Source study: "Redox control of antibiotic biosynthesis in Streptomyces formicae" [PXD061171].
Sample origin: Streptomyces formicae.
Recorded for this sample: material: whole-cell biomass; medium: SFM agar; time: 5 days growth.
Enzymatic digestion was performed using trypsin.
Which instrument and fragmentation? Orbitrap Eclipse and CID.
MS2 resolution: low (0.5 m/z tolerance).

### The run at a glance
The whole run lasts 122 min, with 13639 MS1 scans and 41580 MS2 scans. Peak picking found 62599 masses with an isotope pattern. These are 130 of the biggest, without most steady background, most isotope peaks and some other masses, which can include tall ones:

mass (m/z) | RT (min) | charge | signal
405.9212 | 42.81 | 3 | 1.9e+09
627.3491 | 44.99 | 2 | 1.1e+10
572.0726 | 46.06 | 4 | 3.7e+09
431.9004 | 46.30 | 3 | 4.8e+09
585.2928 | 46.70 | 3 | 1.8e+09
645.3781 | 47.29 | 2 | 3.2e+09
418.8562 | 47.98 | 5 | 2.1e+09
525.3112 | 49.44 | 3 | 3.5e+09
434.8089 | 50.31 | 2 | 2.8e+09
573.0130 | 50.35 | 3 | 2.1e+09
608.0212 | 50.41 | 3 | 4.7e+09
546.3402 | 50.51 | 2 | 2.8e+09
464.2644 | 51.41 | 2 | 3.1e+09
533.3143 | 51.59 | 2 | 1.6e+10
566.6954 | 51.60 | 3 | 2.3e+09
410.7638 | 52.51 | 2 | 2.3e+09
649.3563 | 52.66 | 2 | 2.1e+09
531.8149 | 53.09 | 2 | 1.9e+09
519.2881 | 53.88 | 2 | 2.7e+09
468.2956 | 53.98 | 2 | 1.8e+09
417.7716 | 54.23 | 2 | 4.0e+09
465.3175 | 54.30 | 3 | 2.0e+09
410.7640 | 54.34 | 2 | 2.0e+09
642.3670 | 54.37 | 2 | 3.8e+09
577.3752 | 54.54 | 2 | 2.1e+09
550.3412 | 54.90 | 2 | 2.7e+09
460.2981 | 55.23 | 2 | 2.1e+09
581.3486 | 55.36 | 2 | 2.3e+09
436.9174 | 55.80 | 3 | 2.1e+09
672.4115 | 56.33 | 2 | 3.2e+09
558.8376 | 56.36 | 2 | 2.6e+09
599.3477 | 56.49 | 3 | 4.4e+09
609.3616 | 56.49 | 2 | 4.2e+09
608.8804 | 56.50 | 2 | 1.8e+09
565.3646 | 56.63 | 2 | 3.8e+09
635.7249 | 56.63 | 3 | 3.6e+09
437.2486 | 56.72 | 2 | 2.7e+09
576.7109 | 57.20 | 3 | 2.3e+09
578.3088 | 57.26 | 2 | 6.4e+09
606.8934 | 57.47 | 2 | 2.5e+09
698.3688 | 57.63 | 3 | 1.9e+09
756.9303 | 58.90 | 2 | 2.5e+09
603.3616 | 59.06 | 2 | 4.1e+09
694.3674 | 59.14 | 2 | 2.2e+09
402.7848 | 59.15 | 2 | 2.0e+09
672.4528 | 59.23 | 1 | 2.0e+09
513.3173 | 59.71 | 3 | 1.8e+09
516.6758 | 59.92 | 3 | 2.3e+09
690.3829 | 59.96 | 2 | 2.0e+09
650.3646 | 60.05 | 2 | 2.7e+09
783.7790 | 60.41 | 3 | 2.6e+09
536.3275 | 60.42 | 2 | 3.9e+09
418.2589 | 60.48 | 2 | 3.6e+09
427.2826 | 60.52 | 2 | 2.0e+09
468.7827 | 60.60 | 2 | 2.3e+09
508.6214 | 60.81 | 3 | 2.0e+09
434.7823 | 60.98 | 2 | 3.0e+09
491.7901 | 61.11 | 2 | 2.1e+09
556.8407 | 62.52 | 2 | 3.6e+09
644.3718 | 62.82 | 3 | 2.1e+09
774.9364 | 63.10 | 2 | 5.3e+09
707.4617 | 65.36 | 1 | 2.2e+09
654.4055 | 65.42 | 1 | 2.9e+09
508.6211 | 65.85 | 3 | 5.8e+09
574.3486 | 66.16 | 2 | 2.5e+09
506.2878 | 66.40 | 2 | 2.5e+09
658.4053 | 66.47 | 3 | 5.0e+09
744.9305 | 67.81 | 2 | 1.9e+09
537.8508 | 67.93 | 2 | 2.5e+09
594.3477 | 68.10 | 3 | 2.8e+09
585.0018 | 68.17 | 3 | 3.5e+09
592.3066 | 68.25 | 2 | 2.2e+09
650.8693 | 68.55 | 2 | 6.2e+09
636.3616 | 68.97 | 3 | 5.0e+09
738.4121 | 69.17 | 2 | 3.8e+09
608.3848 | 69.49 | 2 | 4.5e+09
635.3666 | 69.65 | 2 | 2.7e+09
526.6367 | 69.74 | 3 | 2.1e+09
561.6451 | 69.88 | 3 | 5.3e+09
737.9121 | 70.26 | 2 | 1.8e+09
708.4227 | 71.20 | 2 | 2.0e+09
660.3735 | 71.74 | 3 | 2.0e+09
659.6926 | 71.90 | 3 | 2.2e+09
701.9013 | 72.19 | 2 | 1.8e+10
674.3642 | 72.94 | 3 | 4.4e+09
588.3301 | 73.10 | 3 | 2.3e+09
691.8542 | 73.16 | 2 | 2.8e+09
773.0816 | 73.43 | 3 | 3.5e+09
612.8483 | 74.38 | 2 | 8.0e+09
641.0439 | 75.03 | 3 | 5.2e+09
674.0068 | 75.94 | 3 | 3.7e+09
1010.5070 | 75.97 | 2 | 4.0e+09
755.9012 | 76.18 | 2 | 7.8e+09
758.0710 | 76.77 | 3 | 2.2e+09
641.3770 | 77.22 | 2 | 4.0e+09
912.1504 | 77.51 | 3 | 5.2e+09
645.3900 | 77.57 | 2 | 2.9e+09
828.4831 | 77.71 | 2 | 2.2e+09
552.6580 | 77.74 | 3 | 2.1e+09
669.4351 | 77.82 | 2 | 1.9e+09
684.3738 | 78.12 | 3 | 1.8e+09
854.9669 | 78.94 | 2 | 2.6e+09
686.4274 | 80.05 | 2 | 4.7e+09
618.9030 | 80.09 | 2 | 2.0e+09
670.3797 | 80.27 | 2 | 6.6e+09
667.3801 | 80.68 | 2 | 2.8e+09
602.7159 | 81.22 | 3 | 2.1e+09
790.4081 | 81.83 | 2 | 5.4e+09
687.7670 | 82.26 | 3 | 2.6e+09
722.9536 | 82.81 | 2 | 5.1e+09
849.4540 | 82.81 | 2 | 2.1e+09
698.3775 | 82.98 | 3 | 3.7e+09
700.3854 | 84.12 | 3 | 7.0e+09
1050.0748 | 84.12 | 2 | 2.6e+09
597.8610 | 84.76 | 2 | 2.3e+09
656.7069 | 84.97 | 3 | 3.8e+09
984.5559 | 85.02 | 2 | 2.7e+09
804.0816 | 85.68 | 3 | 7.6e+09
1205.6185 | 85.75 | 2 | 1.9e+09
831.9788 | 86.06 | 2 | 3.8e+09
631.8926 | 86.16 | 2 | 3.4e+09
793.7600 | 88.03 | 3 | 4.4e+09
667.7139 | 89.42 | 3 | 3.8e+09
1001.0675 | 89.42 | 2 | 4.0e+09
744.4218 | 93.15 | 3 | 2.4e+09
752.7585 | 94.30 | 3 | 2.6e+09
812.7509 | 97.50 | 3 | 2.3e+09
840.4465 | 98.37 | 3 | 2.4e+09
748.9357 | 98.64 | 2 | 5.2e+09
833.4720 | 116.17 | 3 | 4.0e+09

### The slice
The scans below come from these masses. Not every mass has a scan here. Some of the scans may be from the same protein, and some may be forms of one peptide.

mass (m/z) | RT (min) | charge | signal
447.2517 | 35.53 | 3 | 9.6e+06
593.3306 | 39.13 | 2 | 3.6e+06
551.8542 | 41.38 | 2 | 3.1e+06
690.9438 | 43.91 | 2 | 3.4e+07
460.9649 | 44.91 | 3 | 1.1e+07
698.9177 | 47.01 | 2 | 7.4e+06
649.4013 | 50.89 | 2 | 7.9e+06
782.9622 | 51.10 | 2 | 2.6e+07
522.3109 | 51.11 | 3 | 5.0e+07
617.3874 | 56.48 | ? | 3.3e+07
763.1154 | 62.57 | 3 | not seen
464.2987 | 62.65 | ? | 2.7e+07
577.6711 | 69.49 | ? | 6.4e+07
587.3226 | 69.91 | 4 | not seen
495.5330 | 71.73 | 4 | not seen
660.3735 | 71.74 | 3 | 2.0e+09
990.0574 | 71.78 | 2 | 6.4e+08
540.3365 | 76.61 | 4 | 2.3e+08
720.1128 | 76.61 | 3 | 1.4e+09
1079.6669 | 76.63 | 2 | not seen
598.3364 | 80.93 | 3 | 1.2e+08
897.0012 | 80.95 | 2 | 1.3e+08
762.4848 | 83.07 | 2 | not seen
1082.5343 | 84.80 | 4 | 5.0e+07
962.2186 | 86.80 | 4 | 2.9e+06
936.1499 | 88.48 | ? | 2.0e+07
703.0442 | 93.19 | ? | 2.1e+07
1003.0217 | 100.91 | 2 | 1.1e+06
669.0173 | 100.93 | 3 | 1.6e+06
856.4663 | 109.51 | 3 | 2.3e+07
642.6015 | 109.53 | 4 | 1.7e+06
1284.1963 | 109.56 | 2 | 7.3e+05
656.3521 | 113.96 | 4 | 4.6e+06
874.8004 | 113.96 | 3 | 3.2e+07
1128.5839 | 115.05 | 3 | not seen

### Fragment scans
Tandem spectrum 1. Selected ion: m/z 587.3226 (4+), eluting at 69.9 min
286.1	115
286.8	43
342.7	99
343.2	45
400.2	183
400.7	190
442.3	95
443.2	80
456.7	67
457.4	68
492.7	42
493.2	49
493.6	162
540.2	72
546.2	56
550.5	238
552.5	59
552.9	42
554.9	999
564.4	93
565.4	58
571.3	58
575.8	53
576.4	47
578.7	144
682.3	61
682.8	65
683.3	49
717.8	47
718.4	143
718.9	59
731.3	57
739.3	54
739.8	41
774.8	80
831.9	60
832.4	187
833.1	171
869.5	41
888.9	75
Interpretation: [TMTpro]-HELDLANNHEGTFK[TMTpro]L
Match confidence: 0.99
Protein: Outer membrane stress sensor protease DegS (KY5_2774, A0A291Q840)
Marked peaks:
564.4 y2
869.5 y5
682.3 y9 2+
718.4 y10 2+
832.4 y12 2+
554.9 y12 3+
442.3 b1
571.3 b2
286.1 b2 2+
342.7 b3 2+
400.7 b4 2+
493.6 b10 3+

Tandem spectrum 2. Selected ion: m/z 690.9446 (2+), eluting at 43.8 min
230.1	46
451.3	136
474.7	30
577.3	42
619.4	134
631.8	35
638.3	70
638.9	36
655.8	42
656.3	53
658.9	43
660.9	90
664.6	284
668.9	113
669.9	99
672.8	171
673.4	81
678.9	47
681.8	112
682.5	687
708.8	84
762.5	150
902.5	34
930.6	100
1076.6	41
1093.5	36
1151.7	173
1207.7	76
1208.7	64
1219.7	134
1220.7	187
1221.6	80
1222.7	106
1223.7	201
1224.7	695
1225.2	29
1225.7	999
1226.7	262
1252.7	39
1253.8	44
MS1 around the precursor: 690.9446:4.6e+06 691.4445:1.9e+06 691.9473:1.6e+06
Interpretation: [TMTpro]-SARPTIK[TMTpro]
Match confidence: 0.50
Alternative assignments: [TMTpro]-SARPTLK[TMTpro] - 0.30; other - 0.20
These differ only by I and L, which have the same mass.
Protein: Outer membrane stress sensor protease DegS (KY5_2774, A0A291Q840), if the peptide is right
Marked peaks, assuming the first:
451.3 y1
762.5 y4
619.4 b3
930.6 b6
902.5 a6
681.8 parent-H2O 2+

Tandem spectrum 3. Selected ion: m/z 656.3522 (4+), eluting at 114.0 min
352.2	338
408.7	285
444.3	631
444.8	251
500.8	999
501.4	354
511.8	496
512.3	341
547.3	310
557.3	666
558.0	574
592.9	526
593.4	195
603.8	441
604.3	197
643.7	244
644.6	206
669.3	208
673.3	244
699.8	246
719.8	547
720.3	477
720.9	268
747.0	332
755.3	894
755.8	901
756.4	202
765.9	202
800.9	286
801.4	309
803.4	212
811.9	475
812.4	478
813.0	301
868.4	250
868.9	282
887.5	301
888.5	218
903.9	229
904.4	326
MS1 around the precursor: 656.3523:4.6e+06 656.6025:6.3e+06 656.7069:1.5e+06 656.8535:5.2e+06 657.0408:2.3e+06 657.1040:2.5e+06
Interpretation: [TMTpro]-GEDPLAILATMLAGAADVPAHER
Match confidence: 0.99
Protein: UDP-N-acetylmuramoyl-L-alanyl-D-glutamate--2,6-diaminopimelate ligase (murE, A0A291Q6H7)
Marked peaks:
512.3 y4
547.3 y11 2+
603.8 y12 2+
669.3 y13 2+
719.8 y14 2+
755.8 y15 2+
812.4 y16 2+
868.9 y17 2+
904.4 y18 2+
673.3 y20 3+
887.5 b6
765.9 b12 2+
801.4 b13 2+
699.8 b11-H2O 2+
888.5 b6 isotope

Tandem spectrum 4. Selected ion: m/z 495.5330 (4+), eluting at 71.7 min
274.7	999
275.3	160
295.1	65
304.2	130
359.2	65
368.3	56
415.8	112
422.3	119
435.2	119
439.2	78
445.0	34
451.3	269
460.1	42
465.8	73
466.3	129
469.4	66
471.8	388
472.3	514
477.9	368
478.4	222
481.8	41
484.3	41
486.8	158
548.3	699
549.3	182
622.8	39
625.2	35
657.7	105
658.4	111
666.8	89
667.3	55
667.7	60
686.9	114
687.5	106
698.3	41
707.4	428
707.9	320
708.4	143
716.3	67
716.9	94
Interpretation: [TMTpro]-NSTQSYFVTVPK[TMTpro]
Match confidence: 0.90
Protein: Outer membrane stress sensor protease DegS (KY5_2774, A0A291Q840)
Marked peaks:
451.3 y1
548.3 y2
274.7 y2 2+
622.8 y8 2+
686.9 y9 2+
666.8 b9 2+
716.9 b10 2+
484.3 b6-H2O 2+
478.4 a2
707.4 b10-H2O 2+ or a4
549.3 y2 isotope

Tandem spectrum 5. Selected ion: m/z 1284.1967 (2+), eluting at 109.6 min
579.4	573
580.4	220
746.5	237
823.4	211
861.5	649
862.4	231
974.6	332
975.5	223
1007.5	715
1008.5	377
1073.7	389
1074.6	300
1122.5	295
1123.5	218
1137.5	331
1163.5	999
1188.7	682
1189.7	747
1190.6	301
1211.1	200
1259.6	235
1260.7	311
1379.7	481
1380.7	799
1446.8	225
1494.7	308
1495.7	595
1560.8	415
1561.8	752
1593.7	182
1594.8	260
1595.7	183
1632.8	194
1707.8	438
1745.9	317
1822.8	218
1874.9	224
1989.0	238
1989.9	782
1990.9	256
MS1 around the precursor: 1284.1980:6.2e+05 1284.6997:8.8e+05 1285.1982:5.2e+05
Interpretation: [TMTpro]-GTGLIDIVDAWDAIEDGAK[TMTpro]
Match confidence: 0.99
Protein: Outer membrane stress sensor protease DegS (KY5_2774, A0A291Q840)
Marked peaks:
579.4 y3
823.4 y5
1007.5 y7
1122.5 y8
1379.7 y10
1494.7 y11
1593.7 y12
746.5 b5
861.5 b6
974.6 b7
1073.7 b8
1188.7 b9
1259.6 b10
1560.8 b12
1989.0 b16
580.4 y3 isotope
862.4 b6 isotope
975.5 b7 isotope
1008.5 y7 isotope
1074.6 b8 isotope
1123.5 y8 isotope

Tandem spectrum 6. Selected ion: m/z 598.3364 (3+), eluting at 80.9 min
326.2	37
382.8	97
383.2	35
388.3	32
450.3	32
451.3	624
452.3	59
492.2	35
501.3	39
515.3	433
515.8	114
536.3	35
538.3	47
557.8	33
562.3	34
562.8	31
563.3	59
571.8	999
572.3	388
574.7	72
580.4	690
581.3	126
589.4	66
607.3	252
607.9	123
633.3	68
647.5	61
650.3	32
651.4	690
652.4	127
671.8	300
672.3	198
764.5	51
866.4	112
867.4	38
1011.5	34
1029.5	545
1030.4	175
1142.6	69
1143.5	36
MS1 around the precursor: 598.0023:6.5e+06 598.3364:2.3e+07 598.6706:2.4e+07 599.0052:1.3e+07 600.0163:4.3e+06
Interpretation: [TMTpro]-LFEDGYIAEK[TMTpro]
Match confidence: 0.99
Protein: D-alanyl-D-alanine dipeptidase (KY5_1125, A0A291Q3P6)
Marked peaks:
451.3 y1
580.4 y2
651.4 y3
326.2 y3 2+
764.5 y4
382.8 y4 2+
866.4 b5
1029.5 b6
515.3 b6 2+
1142.6 b7
571.8 b7 2+
607.3 b8 2+
671.8 b9 2+
562.3 y2-H2O
633.3 y3-H2O
1011.5 b6-H2O
562.8 b7-H2O 2+
452.3 y1 isotope
581.3 y2 isotope
652.4 y3 isotope
867.4 b5 isotope
1030.4 b6 isotope
1143.5 b7 isotope

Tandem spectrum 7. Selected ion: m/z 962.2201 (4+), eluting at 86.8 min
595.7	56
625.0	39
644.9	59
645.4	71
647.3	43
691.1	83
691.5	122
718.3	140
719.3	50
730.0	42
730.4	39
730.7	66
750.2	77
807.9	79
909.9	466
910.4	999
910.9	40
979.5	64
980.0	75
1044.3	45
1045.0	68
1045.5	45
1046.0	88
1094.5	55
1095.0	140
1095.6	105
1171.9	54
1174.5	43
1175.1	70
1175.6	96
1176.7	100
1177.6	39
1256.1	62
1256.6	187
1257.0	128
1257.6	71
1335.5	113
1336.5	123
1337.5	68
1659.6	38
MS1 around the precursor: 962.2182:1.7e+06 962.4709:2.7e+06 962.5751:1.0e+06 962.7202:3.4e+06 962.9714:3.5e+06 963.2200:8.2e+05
Interpretation: [TMTpro]-FIAVHPYGVPLDSTSSIVC[Carbamidomethyl]YPNYENPANTC[Carbamidomethyl]R
Match confidence: 0.90
Protein: Outer membrane stress sensor protease DegS (KY5_2774, A0A291Q840)
Marked peaks:
718.3 y6
1335.5 y11
644.9 b9 2+
1045.0 b17 2+
1095.0 b18 2+
1256.6 b20 2+
719.3 y6 isotope

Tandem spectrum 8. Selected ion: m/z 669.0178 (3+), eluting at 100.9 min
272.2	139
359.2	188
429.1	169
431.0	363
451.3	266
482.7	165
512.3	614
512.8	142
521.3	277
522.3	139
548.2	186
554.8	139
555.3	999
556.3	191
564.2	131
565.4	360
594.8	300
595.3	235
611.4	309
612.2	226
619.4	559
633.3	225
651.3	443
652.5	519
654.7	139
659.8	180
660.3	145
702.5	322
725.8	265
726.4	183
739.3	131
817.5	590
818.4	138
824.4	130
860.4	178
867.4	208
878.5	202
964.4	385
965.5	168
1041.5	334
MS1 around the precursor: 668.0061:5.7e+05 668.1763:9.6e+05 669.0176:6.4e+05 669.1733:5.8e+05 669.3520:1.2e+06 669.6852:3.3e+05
Interpretation: [TMTpro]-LFPDTYFDFPVSPR
Match confidence: 0.99
Protein: D-alanyl-D-alanine dipeptidase (KY5_1125, A0A291Q3P6)
Marked peaks:
272.2 y2
359.2 y3
555.3 y5
702.5 y6
817.5 y7
964.4 y8
482.7 y8 2+
564.2 y9 2+
565.4 b2
878.5 b5
1041.5 b6
521.3 b6 2+
594.8 b7 2+
652.5 b8 2+
725.8 b9 2+
824.4 b11 2+
867.4 b12 2+
860.4 b5-H2O
556.3 y5 isotope
818.4 y7 isotope
965.5 y8 isotope

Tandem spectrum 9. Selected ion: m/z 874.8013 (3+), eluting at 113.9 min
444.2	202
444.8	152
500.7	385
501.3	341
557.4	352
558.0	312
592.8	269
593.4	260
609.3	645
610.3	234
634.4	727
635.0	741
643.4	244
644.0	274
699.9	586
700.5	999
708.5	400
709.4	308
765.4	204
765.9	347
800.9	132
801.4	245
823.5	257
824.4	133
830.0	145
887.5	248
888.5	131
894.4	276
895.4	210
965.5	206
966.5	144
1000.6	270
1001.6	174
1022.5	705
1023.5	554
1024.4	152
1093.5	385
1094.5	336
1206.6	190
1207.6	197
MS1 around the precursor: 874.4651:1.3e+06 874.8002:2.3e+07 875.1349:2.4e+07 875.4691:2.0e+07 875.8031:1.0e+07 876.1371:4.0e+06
The same neutral mass as scan 3, in a different charge state and at about the same time. Shared peaks include that scan's b6, b12 2+ and b13 2+.
Interpretation: [TMTpro]-GEDPLAILATMLAGAADVPAHER
Match confidence: 0.90
Protein: UDP-N-acetylmuramoyl-L-alanyl-D-glutamate--2,6-diaminopimelate ligase (murE, A0A291Q6H7)
Marked peaks:
609.3 y5
708.5 y6
823.5 y7
894.4 y8
965.5 y9
1022.5 y10
1093.5 y11
1206.6 y12
887.5 b6
444.2 b6 2+
1000.6 b7
643.4 b10 2+
765.4 b12 2+
801.4 b13 2+
830.0 b14 2+
699.9 b11-H2O 2+
610.3 y5 isotope
824.4 y7 isotope
888.5 b6 isotope
966.5 y9 isotope
1001.6 b7 isotope
1023.5 y10 isotope
1094.5 y11 isotope

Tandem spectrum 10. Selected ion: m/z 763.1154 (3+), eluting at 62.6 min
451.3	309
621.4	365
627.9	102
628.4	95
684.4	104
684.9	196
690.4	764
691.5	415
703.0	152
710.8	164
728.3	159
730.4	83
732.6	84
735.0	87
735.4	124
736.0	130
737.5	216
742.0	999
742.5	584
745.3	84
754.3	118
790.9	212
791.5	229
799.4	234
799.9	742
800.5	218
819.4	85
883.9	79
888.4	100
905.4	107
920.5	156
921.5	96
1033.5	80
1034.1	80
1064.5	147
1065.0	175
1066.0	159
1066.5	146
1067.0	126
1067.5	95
Interpretation: [TMTpro]-K[TMTpro]PM[Oxidation]C[Carbamidomethyl]ILTEPAAK[TMTpro]
Match confidence: 0.99
Protein: D-alanyl-D-alanine dipeptidase (KY5_1125, A0A291Q3P6)
Marked peaks:
451.3 y1
690.4 y4
819.4 y5
920.5 y6
1033.5 y7
737.5 b1
627.9 b5 2+
684.4 b6 2+
735.4 b7 2+
799.9 b8 2+
883.9 b10 2+
691.5 y4 isotope
921.5 y6 isotope

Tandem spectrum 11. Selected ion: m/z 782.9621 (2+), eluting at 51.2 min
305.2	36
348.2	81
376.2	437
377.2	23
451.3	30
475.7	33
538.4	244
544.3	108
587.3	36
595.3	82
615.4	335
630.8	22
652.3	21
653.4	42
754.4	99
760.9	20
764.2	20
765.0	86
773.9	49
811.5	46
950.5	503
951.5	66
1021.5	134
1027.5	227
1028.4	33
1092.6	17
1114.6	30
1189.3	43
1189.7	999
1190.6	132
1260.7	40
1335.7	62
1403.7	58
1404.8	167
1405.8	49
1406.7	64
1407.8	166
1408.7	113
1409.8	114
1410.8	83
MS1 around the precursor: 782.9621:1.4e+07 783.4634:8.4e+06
Interpretation: [TMTpro]-APAAPVTDSK[TMTpro]
Match confidence: 0.99
Protein: CblZ, a non-orthologous displasment for Alpha-ribazole-5'-phosphate phosphatase (KY5_2153, A0A291Q614)
Marked peaks:
451.3 y1
538.4 y2
653.4 y3
754.4 y4
950.5 y6
475.7 y6 2+
1021.5 y7
1092.6 y8
1189.7 y9
595.3 y9 2+
376.2 b1
544.3 b3
615.4 b4
811.5 b6
1027.5 b8
1114.6 b9
348.2 a1
587.3 a4
773.9 parent-H2O 2+
377.2 b1 isotope
951.5 y6 isotope
1028.4 b8 isotope
1190.6 y9 isotope

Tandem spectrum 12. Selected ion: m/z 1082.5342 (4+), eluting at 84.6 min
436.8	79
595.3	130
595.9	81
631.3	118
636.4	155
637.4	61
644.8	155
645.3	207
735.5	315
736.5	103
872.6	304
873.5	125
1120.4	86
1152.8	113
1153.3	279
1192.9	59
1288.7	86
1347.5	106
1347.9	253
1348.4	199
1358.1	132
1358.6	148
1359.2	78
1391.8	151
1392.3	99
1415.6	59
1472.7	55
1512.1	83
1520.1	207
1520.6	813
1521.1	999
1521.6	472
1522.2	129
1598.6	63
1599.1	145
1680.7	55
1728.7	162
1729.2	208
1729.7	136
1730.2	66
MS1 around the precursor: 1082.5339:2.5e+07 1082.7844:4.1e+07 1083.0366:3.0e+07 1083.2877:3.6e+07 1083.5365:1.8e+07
Interpretation: [TMTpro]-FIAVHPYGVPLDSTSSIVC[Carbamidomethyl]YPNYENPANTC[Carbamidomethyl]RPDLR
Match confidence: 0.90
Protein: Outer membrane stress sensor protease DegS (KY5_2774, A0A291Q840)
Marked peaks:
1358.1 y23 2+
1415.6 y24 2+
1520.6 y26 2+
1598.6 y28 2+
1728.7 y30 2+
1152.8 y30 3+
636.4 b3
735.5 b4
872.6 b5
436.8 b5 2+
595.3 b8 2+
1288.7 b9
645.3 b9 2+
1347.5 b33 3+
1120.4 y29 3+ or y18 2+
637.4 b3 isotope
736.5 b4 isotope
873.5 b5 isotope

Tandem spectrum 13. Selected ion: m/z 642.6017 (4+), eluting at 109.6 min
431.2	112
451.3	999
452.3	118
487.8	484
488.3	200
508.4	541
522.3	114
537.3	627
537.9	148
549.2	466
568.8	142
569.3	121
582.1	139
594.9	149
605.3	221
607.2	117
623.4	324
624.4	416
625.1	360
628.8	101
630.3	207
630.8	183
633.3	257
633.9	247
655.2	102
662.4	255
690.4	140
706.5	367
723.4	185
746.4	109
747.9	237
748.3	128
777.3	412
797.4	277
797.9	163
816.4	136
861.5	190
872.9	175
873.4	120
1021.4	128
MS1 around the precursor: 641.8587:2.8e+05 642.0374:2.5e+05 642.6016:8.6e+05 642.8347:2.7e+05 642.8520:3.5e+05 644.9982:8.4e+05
Interpretation: [TMTpro]-GTGLIDIVDAWDAIEDGAK[TMTpro]
Match confidence: 0.99
Protein: Outer membrane stress sensor protease DegS (KY5_2774, A0A291Q840)
Marked peaks:
451.3 y1
522.3 y2
655.2 y9 2+
690.4 y10 2+
747.9 y11 2+
797.4 y12 2+
633.3 b4
746.4 b5
861.5 b6
594.9 b9 2+
630.3 b10 2+
723.4 b11 2+
816.4 b13 2+
872.9 b14 2+
452.3 y1 isotope

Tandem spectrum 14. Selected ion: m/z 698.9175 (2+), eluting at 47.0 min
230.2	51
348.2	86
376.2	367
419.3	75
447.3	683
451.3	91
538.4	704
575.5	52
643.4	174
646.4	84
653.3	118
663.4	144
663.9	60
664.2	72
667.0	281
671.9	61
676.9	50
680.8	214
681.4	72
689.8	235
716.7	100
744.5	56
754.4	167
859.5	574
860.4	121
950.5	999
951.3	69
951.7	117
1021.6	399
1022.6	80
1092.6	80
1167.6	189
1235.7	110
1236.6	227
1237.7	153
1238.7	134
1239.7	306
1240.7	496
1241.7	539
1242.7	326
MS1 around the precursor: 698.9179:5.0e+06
Against scan 11, the neutral mass is about 168.09 Da lighter. The peaks in common include scan 11's b1, y1, y2, y3, y4, y6 and y7. Shifted by that mass: scan 11's b4 to 447.3 (b2 here), b6 to 643.4 (b4 here), b8 to 859.5 (b6 here).
Interpretation: [TMTpro]-AAPVTDSK[TMTpro]
Match confidence: 0.99
Protein: CblZ, a non-orthologous displasment for Alpha-ribazole-5'-phosphate phosphatase (KY5_2153, A0A291Q614)
Marked peaks:
451.3 y1
538.4 y2
653.3 y3
754.4 y4
950.5 y6
1021.6 y7
376.2 b1
447.3 b2
643.4 b4
744.5 b5
859.5 b6
348.2 a1
419.3 a2
689.8 parent-H2O 2+
860.4 b6 isotope
1022.6 y7 isotope

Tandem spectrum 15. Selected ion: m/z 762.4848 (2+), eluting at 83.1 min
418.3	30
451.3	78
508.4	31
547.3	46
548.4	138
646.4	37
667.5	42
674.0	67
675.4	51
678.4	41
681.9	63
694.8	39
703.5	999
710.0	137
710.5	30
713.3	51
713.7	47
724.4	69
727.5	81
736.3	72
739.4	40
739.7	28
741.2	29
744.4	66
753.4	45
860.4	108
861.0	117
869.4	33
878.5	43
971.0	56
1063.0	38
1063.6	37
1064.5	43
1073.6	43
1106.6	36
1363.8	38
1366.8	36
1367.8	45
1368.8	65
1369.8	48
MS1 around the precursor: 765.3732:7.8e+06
Interpretation: [TMTpro]-LEVSLGGLK[TMTpro]
Match confidence: 0.65
Alternative assignments: other - 0.35
Protein: Outer membrane stress sensor protease DegS (KY5_2774, A0A291Q840), if the peptide is right
Marked peaks:
451.3 y1
678.4 y4
878.5 y6
1106.6 y8
418.3 b1
646.4 b3
1073.6 b8
860.4 y6-H2O

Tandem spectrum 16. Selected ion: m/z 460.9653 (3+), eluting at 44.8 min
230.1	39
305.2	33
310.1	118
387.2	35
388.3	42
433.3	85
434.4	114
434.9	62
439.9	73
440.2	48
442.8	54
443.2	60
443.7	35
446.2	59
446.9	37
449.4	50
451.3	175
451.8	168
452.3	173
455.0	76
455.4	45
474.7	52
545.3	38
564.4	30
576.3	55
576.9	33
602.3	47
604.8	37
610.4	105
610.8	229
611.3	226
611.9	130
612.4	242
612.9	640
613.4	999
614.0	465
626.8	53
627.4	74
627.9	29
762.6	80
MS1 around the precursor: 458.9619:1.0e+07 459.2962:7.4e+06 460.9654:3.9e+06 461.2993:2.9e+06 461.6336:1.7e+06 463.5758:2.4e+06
Interpretation: [TMTpro]-SARPTIK[TMTpro]
Match confidence: 0.55
Alternative assignments: [TMTpro]-SARPTLK[TMTpro] - 0.35
These differ only by I and L, which have the same mass.
Protein: Outer membrane stress sensor protease DegS (KY5_2774, A0A291Q840)
Marked peaks, assuming the first:
451.3 y1
564.4 y2
762.6 y4
310.1 b3 2+
433.3 y1-H2O
434.4 y1-NH3

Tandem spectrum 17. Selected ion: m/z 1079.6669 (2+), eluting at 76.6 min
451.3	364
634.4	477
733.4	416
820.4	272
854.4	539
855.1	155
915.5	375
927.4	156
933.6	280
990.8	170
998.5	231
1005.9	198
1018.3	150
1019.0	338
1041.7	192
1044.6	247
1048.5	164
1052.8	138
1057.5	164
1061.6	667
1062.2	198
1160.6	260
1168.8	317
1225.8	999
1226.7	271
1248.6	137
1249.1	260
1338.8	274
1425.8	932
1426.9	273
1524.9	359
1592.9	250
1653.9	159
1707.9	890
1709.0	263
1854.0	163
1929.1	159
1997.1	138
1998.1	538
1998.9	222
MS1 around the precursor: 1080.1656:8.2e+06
Interpretation: [TMTpro]-SLEVSLGGLK[TMTpro]DK[TMTpro]
Match confidence: 0.99
Protein: Outer membrane stress sensor protease DegS (KY5_2774, A0A291Q840)
Marked peaks:
451.3 y1
998.5 y3
1168.8 y5
1225.8 y6
1338.8 y7
1425.8 y8
1524.9 y9
1653.9 y10
634.4 b3
733.4 b4
820.4 b5
933.6 b6
1160.6 b9
1592.9 b10
1707.9 b11
854.4 b11 2+
915.5 b6-H2O
1226.7 y6 isotope
1426.9 y8 isotope
1709.0 b11 isotope

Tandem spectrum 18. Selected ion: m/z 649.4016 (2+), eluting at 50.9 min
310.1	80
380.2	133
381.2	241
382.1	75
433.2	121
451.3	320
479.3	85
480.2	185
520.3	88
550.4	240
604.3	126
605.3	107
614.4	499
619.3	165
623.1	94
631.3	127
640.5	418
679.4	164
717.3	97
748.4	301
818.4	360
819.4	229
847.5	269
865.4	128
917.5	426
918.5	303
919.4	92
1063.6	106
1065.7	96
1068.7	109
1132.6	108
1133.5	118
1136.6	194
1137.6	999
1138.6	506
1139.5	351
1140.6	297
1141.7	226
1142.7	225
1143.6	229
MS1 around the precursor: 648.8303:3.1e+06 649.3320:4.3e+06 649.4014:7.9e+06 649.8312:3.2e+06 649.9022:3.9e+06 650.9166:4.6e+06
Interpretation: [TMTpro]-GASVEVK[TMTpro]
Match confidence: 0.98
Protein: Large ribosomal subunit protein bL12 (rplL, A0A291QEC0)
Marked peaks:
451.3 y1
550.4 y2
679.4 y3
865.4 y5
433.2 b2
520.3 b3
619.3 b4
310.1 b4 2+
748.4 b5
847.5 b6 or y5-H2O
640.5 parent-H2O 2+

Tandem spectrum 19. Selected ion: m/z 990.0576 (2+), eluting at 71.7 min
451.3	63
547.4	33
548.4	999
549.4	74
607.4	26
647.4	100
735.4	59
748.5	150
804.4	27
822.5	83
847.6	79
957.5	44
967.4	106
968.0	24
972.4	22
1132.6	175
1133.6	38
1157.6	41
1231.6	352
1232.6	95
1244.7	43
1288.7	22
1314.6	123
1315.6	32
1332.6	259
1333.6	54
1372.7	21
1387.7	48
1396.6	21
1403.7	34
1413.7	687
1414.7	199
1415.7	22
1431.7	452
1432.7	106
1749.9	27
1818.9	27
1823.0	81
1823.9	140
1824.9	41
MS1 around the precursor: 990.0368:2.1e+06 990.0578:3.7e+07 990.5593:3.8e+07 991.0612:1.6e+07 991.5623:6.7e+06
Interpretation: [TMTpro]-NSTQSYFVTVPK[TMTpro]
Match confidence: 0.99
Protein: Outer membrane stress sensor protease DegS (KY5_2774, A0A291Q840)
Marked peaks:
451.3 y1
548.4 y2
647.4 y3
748.5 y4
847.6 y5
1157.6 y7
1244.7 y8
1372.7 y9
607.4 b3
735.4 b4
822.5 b5
1132.6 b7
1231.6 b8
1332.6 b9
1431.7 b10
804.4 b5-H2O
967.4 b6-H2O
1314.6 b9-H2O
1413.7 b10-H2O
957.5 a6
1403.7 a10
549.4 y2 isotope
1133.6 b7 isotope
1232.6 b8 isotope
1333.6 b9 isotope
1432.7 b10 isotope

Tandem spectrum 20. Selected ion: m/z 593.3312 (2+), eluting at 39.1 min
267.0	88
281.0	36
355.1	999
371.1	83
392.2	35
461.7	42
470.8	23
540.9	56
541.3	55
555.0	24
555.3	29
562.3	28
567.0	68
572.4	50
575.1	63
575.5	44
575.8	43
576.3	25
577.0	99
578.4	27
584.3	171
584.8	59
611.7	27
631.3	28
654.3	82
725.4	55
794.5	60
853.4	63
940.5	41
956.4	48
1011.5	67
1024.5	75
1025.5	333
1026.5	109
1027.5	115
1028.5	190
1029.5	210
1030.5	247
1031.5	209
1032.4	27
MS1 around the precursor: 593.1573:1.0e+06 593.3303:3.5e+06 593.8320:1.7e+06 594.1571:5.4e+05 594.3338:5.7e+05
Interpretation: [TMTpro]-SYVAQSAR
Match confidence: 0.90
Protein: Putative citrate synthase 2 (KY5_3574, A0A291QAD6)
Marked peaks:
267.0 y5 2+
631.3 y6
794.5 y7
392.2 b1
555.3 b2
654.3 b3
725.4 b4
853.4 b5
940.5 b6
1011.5 b7
584.3 parent-H2O 2+

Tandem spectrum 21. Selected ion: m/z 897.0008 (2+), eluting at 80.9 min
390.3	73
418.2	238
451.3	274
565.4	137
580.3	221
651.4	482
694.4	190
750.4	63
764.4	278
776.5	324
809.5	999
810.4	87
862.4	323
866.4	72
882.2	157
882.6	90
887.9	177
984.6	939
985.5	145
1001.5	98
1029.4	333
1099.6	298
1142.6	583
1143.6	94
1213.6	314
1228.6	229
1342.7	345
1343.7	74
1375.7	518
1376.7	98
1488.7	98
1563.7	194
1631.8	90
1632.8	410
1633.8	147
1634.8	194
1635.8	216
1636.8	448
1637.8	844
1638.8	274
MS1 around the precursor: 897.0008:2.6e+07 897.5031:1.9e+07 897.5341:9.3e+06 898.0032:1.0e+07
The same neutral mass as scan 6, in a different charge state and at about the same time. The peaks in common include scan 6's b5, b6, b7, y1, y2, y3 and y4.
Interpretation: [TMTpro]-LFEDGYIAEK[TMTpro]
Match confidence: 0.99
Protein: D-alanyl-D-alanine dipeptidase (KY5_1125, A0A291Q3P6)
Marked peaks:
451.3 y1
580.3 y2
651.4 y3
764.4 y4
984.6 y6
1099.6 y7
1228.6 y8
1375.7 y9
418.2 b1
565.4 b2
694.4 b3
809.5 b4
866.4 b5
1029.4 b6
1142.6 b7
1213.6 b8
1342.7 b9
390.3 a1
1001.5 a6
887.9 parent-H2O 2+
810.4 b4 isotope
985.5 y6 isotope
1143.6 b7 isotope
1343.7 b9 isotope
1376.7 y9 isotope

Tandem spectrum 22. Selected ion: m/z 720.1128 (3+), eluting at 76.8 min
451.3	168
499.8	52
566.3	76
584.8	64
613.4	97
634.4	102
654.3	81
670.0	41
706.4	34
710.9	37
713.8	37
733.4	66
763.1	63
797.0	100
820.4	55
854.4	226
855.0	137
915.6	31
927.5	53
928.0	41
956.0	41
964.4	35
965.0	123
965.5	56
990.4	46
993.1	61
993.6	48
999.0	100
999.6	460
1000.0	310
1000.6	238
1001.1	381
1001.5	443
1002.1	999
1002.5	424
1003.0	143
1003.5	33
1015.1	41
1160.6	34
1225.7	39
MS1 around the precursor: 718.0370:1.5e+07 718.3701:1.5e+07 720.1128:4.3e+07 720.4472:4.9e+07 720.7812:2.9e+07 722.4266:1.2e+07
The same neutral mass as scan 17, in a different charge state and at about the same time. Shared peaks include scan 17's b3, b4, b5, b9, b11 2+, y1 and y6.
Interpretation: [TMTpro]-SLEVSLGGLK[TMTpro]DK[TMTpro]
Match confidence: 0.99
Protein: Outer membrane stress sensor protease DegS (KY5_2774, A0A291Q840)
Marked peaks:
451.3 y1
566.3 y2
499.8 y3 2+
584.8 y5 2+
1225.7 y6
613.4 y6 2+
670.0 y7 2+
763.1 y9 2+
634.4 b3
733.4 b4
820.4 b5
990.4 b7
1160.6 b9
797.0 b10 2+
854.4 b11 2+
915.6 b6-H2O

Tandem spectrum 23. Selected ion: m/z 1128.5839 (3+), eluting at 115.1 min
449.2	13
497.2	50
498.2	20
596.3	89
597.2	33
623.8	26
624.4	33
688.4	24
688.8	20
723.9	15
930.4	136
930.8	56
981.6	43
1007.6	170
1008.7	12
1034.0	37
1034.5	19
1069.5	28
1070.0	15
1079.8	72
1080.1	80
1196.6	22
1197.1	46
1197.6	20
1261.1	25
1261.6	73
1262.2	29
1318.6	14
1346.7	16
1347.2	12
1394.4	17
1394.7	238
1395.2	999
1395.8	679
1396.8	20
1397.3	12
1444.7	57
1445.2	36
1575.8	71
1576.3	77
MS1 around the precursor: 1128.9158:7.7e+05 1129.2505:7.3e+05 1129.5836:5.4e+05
Interpretation: M[Oxidation]SDFVPGLEGVVAFETEIAEPDK[TMTpro]EGGALR
Match confidence: 0.90
Protein: Putative citrate synthase 2 (KY5_3574, A0A291QAD6)
Marked peaks:
623.8 y9 2+
688.4 y10 2+
1196.6 y20 2+
1261.1 y21 2+
1395.2 y24 2+
930.4 y24 3+
1575.8 y27 2+
1079.8 y28 3+
497.2 b4
596.3 b5
1318.6 b13
498.2 b4 isotope
597.2 b5 isotope

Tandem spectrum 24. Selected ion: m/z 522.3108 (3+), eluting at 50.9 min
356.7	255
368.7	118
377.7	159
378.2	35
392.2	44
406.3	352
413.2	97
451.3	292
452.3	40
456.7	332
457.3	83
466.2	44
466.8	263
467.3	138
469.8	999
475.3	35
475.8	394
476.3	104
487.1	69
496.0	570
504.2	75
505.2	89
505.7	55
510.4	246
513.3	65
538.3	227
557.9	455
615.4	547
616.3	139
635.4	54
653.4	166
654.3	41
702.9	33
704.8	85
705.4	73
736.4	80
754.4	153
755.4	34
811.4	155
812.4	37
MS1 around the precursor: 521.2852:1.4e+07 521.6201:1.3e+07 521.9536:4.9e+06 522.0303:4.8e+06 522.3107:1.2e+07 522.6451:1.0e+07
The same neutral mass as scan 11, in a different charge state and at about the same time. The peaks in common include that scan's b4, b6, y1, y2, y3, y4 and y6 2+.
Interpretation: [TMTpro]-APAAPVTDSK[TMTpro]
Match confidence: 0.99
Protein: CblZ, a non-orthologous displasment for Alpha-ribazole-5'-phosphate phosphatase (KY5_2153, A0A291Q614)
Marked peaks:
451.3 y1
538.3 y2
653.4 y3
754.4 y4
377.7 y4 2+
475.8 y6 2+
615.4 b4
356.7 b5 2+
811.4 b6
406.3 b6 2+
456.7 b7 2+
557.9 b9 2+
635.4 y3-H2O
736.4 y4-H2O
466.8 y6-H2O 2+
452.3 y1 isotope
616.3 b4 isotope
654.3 y3 isotope
755.4 y4 isotope
812.4 b6 isotope

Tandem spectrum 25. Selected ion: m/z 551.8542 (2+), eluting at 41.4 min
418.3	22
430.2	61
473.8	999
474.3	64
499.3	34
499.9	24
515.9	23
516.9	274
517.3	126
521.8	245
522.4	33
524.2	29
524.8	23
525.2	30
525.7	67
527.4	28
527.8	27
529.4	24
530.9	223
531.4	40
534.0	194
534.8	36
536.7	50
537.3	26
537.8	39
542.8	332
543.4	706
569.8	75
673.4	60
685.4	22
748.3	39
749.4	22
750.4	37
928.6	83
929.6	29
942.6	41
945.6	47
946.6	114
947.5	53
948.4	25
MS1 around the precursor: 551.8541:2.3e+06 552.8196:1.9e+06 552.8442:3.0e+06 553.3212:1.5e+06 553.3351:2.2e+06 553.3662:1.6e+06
Interpretation: [TMTpro]-LVRPSAR
Match confidence: 0.35
Alternative assignments: other - 0.65
Protein: Putative citrate synthase 2 (KY5_3574, A0A291QAD6), if the peptide is right
Marked peaks:
430.2 y4
685.4 y6
418.3 b1
517.3 b2
673.4 b3
928.6 b6
499.3 b2-H2O
542.8 parent-H2O 2+
929.6 b6 isotope

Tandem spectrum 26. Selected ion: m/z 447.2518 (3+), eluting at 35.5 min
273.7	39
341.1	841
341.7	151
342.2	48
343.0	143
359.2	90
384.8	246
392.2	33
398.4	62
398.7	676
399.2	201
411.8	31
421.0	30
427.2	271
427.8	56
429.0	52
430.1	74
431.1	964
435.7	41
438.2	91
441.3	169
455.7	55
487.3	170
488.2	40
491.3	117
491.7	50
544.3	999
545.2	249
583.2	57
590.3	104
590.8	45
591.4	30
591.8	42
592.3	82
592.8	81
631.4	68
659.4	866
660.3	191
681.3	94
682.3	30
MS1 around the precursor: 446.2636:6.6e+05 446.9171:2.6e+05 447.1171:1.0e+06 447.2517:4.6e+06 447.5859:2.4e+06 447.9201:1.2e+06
Interpretation: [TMTpro]-SGPLHGGAPSR
Match confidence: 0.99
Protein: Putative citrate synthase 2 (KY5_3574, A0A291QAD6)
Marked peaks:
359.2 y3
430.1 y4
487.3 y5
544.3 y6
681.3 y7
341.1 y7 2+
392.2 b1
659.4 b4
398.7 b5 2+
427.2 b6 2+
455.7 b7 2+
491.3 b8 2+
583.2 b10 2+
631.4 a4
441.3 parent-H2O 3+
488.2 y5 isotope
545.2 y6 isotope
660.3 b4 isotope
682.3 y7 isotope

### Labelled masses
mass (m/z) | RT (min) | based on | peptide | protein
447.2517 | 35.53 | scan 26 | [TMTpro]-SGPLHGGAPSR | Putative citrate synthase 2 (A0A291QAD6)
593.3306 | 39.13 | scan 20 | [TMTpro]-SYVAQSAR | Putative citrate synthase 2 (A0A291QAD6)
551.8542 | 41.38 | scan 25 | [TMTpro]-LVRPSAR (only a guess) | Putative citrate synthase 2 (A0A291QAD6), if the peptide is right
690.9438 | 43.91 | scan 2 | [TMTpro]-SARPTIK[TMTpro] (only a guess) | Outer membrane stress sensor protease DegS (A0A291Q840), if the peptide is right
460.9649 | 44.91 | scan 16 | [TMTpro]-SARPTIK[TMTpro] (I or L uncertain) | Outer membrane stress sensor protease DegS (A0A291Q840)
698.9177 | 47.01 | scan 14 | [TMTpro]-AAPVTDSK[TMTpro] | CblZ, a non-orthologous displasment for Alpha-ribazole-5'-phosphate phosphatase (A0A291Q614)
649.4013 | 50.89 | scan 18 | [TMTpro]-GASVEVK[TMTpro] | rplL
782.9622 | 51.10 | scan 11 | [TMTpro]-APAAPVTDSK[TMTpro] | CblZ, a non-orthologous displasment for Alpha-ribazole-5'-phosphate phosphatase (A0A291Q614)
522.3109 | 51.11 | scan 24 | [TMTpro]-APAAPVTDSK[TMTpro] | CblZ, a non-orthologous displasment for Alpha-ribazole-5'-phosphate phosphatase (A0A291Q614)
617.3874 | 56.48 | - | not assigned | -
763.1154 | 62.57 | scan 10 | [TMTpro]-K[TMTpro]PM[Oxidation]C[Carbamidomethyl]ILTEPAAK[TMTpro] | D-alanyl-D-alanine dipeptidase (A0A291Q3P6)
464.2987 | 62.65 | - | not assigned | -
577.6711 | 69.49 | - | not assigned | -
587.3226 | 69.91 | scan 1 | [TMTpro]-HELDLANNHEGTFK[TMTpro]L | Outer membrane stress sensor protease DegS (A0A291Q840)
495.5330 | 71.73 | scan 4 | [TMTpro]-NSTQSYFVTVPK[TMTpro] | Outer membrane stress sensor protease DegS (A0A291Q840)
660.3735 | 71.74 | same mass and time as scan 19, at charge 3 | [TMTpro]-NSTQSYFVTVPK[TMTpro] | Outer membrane stress sensor protease DegS (A0A291Q840)
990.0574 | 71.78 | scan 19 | [TMTpro]-NSTQSYFVTVPK[TMTpro] | Outer membrane stress sensor protease DegS (A0A291Q840)
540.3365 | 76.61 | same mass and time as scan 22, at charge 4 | [TMTpro]-SLEVSLGGLK[TMTpro]DK[TMTpro] | Outer membrane stress sensor protease DegS (A0A291Q840)
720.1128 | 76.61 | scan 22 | [TMTpro]-SLEVSLGGLK[TMTpro]DK[TMTpro] | Outer membrane stress sensor protease DegS (A0A291Q840)
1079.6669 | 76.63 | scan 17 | [TMTpro]-SLEVSLGGLK[TMTpro]DK[TMTpro] | Outer membrane stress sensor protease DegS (A0A291Q840)
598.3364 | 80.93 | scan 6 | [TMTpro]-LFEDGYIAEK[TMTpro] | D-alanyl-D-alanine dipeptidase (A0A291Q3P6)
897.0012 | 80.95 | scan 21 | [TMTpro]-LFEDGYIAEK[TMTpro] | D-alanyl-D-alanine dipeptidase (A0A291Q3P6)
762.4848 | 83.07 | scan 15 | [TMTpro]-LEVSLGGLK[TMTpro] (uncertain) | Outer membrane stress sensor protease DegS (A0A291Q840), if the peptide is right
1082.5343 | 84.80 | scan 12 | [TMTpro]-FIAVHPYGVPLDSTSSIVC[Carbamidomethyl]YPNYENPANTC[Carbamidomethyl]RPDLR | Outer membrane stress sensor protease DegS (A0A291Q840)
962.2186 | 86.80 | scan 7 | [TMTpro]-FIAVHPYGVPLDSTSSIVC[Carbamidomethyl]YPNYENPANTC[Carbamidomethyl]R | Outer membrane stress sensor protease DegS (A0A291Q840)
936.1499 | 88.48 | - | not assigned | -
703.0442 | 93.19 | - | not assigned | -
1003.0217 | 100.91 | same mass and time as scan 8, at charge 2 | [TMTpro]-LFPDTYFDFPVSPR | D-alanyl-D-alanine dipeptidase (A0A291Q3P6)
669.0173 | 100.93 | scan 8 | [TMTpro]-LFPDTYFDFPVSPR | D-alanyl-D-alanine dipeptidase (A0A291Q3P6)
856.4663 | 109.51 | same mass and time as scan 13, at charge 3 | [TMTpro]-GTGLIDIVDAWDAIEDGAK[TMTpro] | Outer membrane stress sensor protease DegS (A0A291Q840)
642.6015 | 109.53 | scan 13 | [TMTpro]-GTGLIDIVDAWDAIEDGAK[TMTpro] | Outer membrane stress sensor protease DegS (A0A291Q840)
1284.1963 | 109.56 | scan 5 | [TMTpro]-GTGLIDIVDAWDAIEDGAK[TMTpro] | Outer membrane stress sensor protease DegS (A0A291Q840)
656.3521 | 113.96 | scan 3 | [TMTpro]-GEDPLAILATMLAGAADVPAHER | murE
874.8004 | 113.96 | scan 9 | [TMTpro]-GEDPLAILATMLAGAADVPAHER | murE
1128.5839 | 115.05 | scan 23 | M[Oxidation]SDFVPGLEGVVAFETEIAEPDK[TMTpro]EGGALR | Putative citrate synthase 2 (A0A291QAD6)

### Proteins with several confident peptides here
- Scans 1, 4, 5, 7, 12, 13, 16, 17, 19 and 22: 7 peptides of Outer membrane stress sensor protease DegS (KY5_2774, A0A291Q840). These scans cover residues 627-645, 701-715, 787-798, 802-813, 818-852 and 933-939 of its 1094 residues. Scans 2 and 15 may belong here too.
- Scans 6, 8, 10 and 21: 3 peptides of D-alanyl-D-alanine dipeptidase (KY5_1125, A0A291Q3P6). These scans cover residues 72-83, 139-148 and 250-263 of its 277 residues.
- Scans 11, 14 and 24: 2 peptides of CblZ, a non-orthologous displasment for Alpha-ribazole-5'-phosphate phosphatase (KY5_2153, A0A291Q614). These scans cover residues 21-30 of its 206 residues.
- Scans 20, 23 and 26: 3 peptides of Putative citrate synthase 2 (KY5_3574, A0A291QAD6). These scans cover residues 1-29, 116-123 and 202-212 of its 366 residues. Scan 25 may belong here too.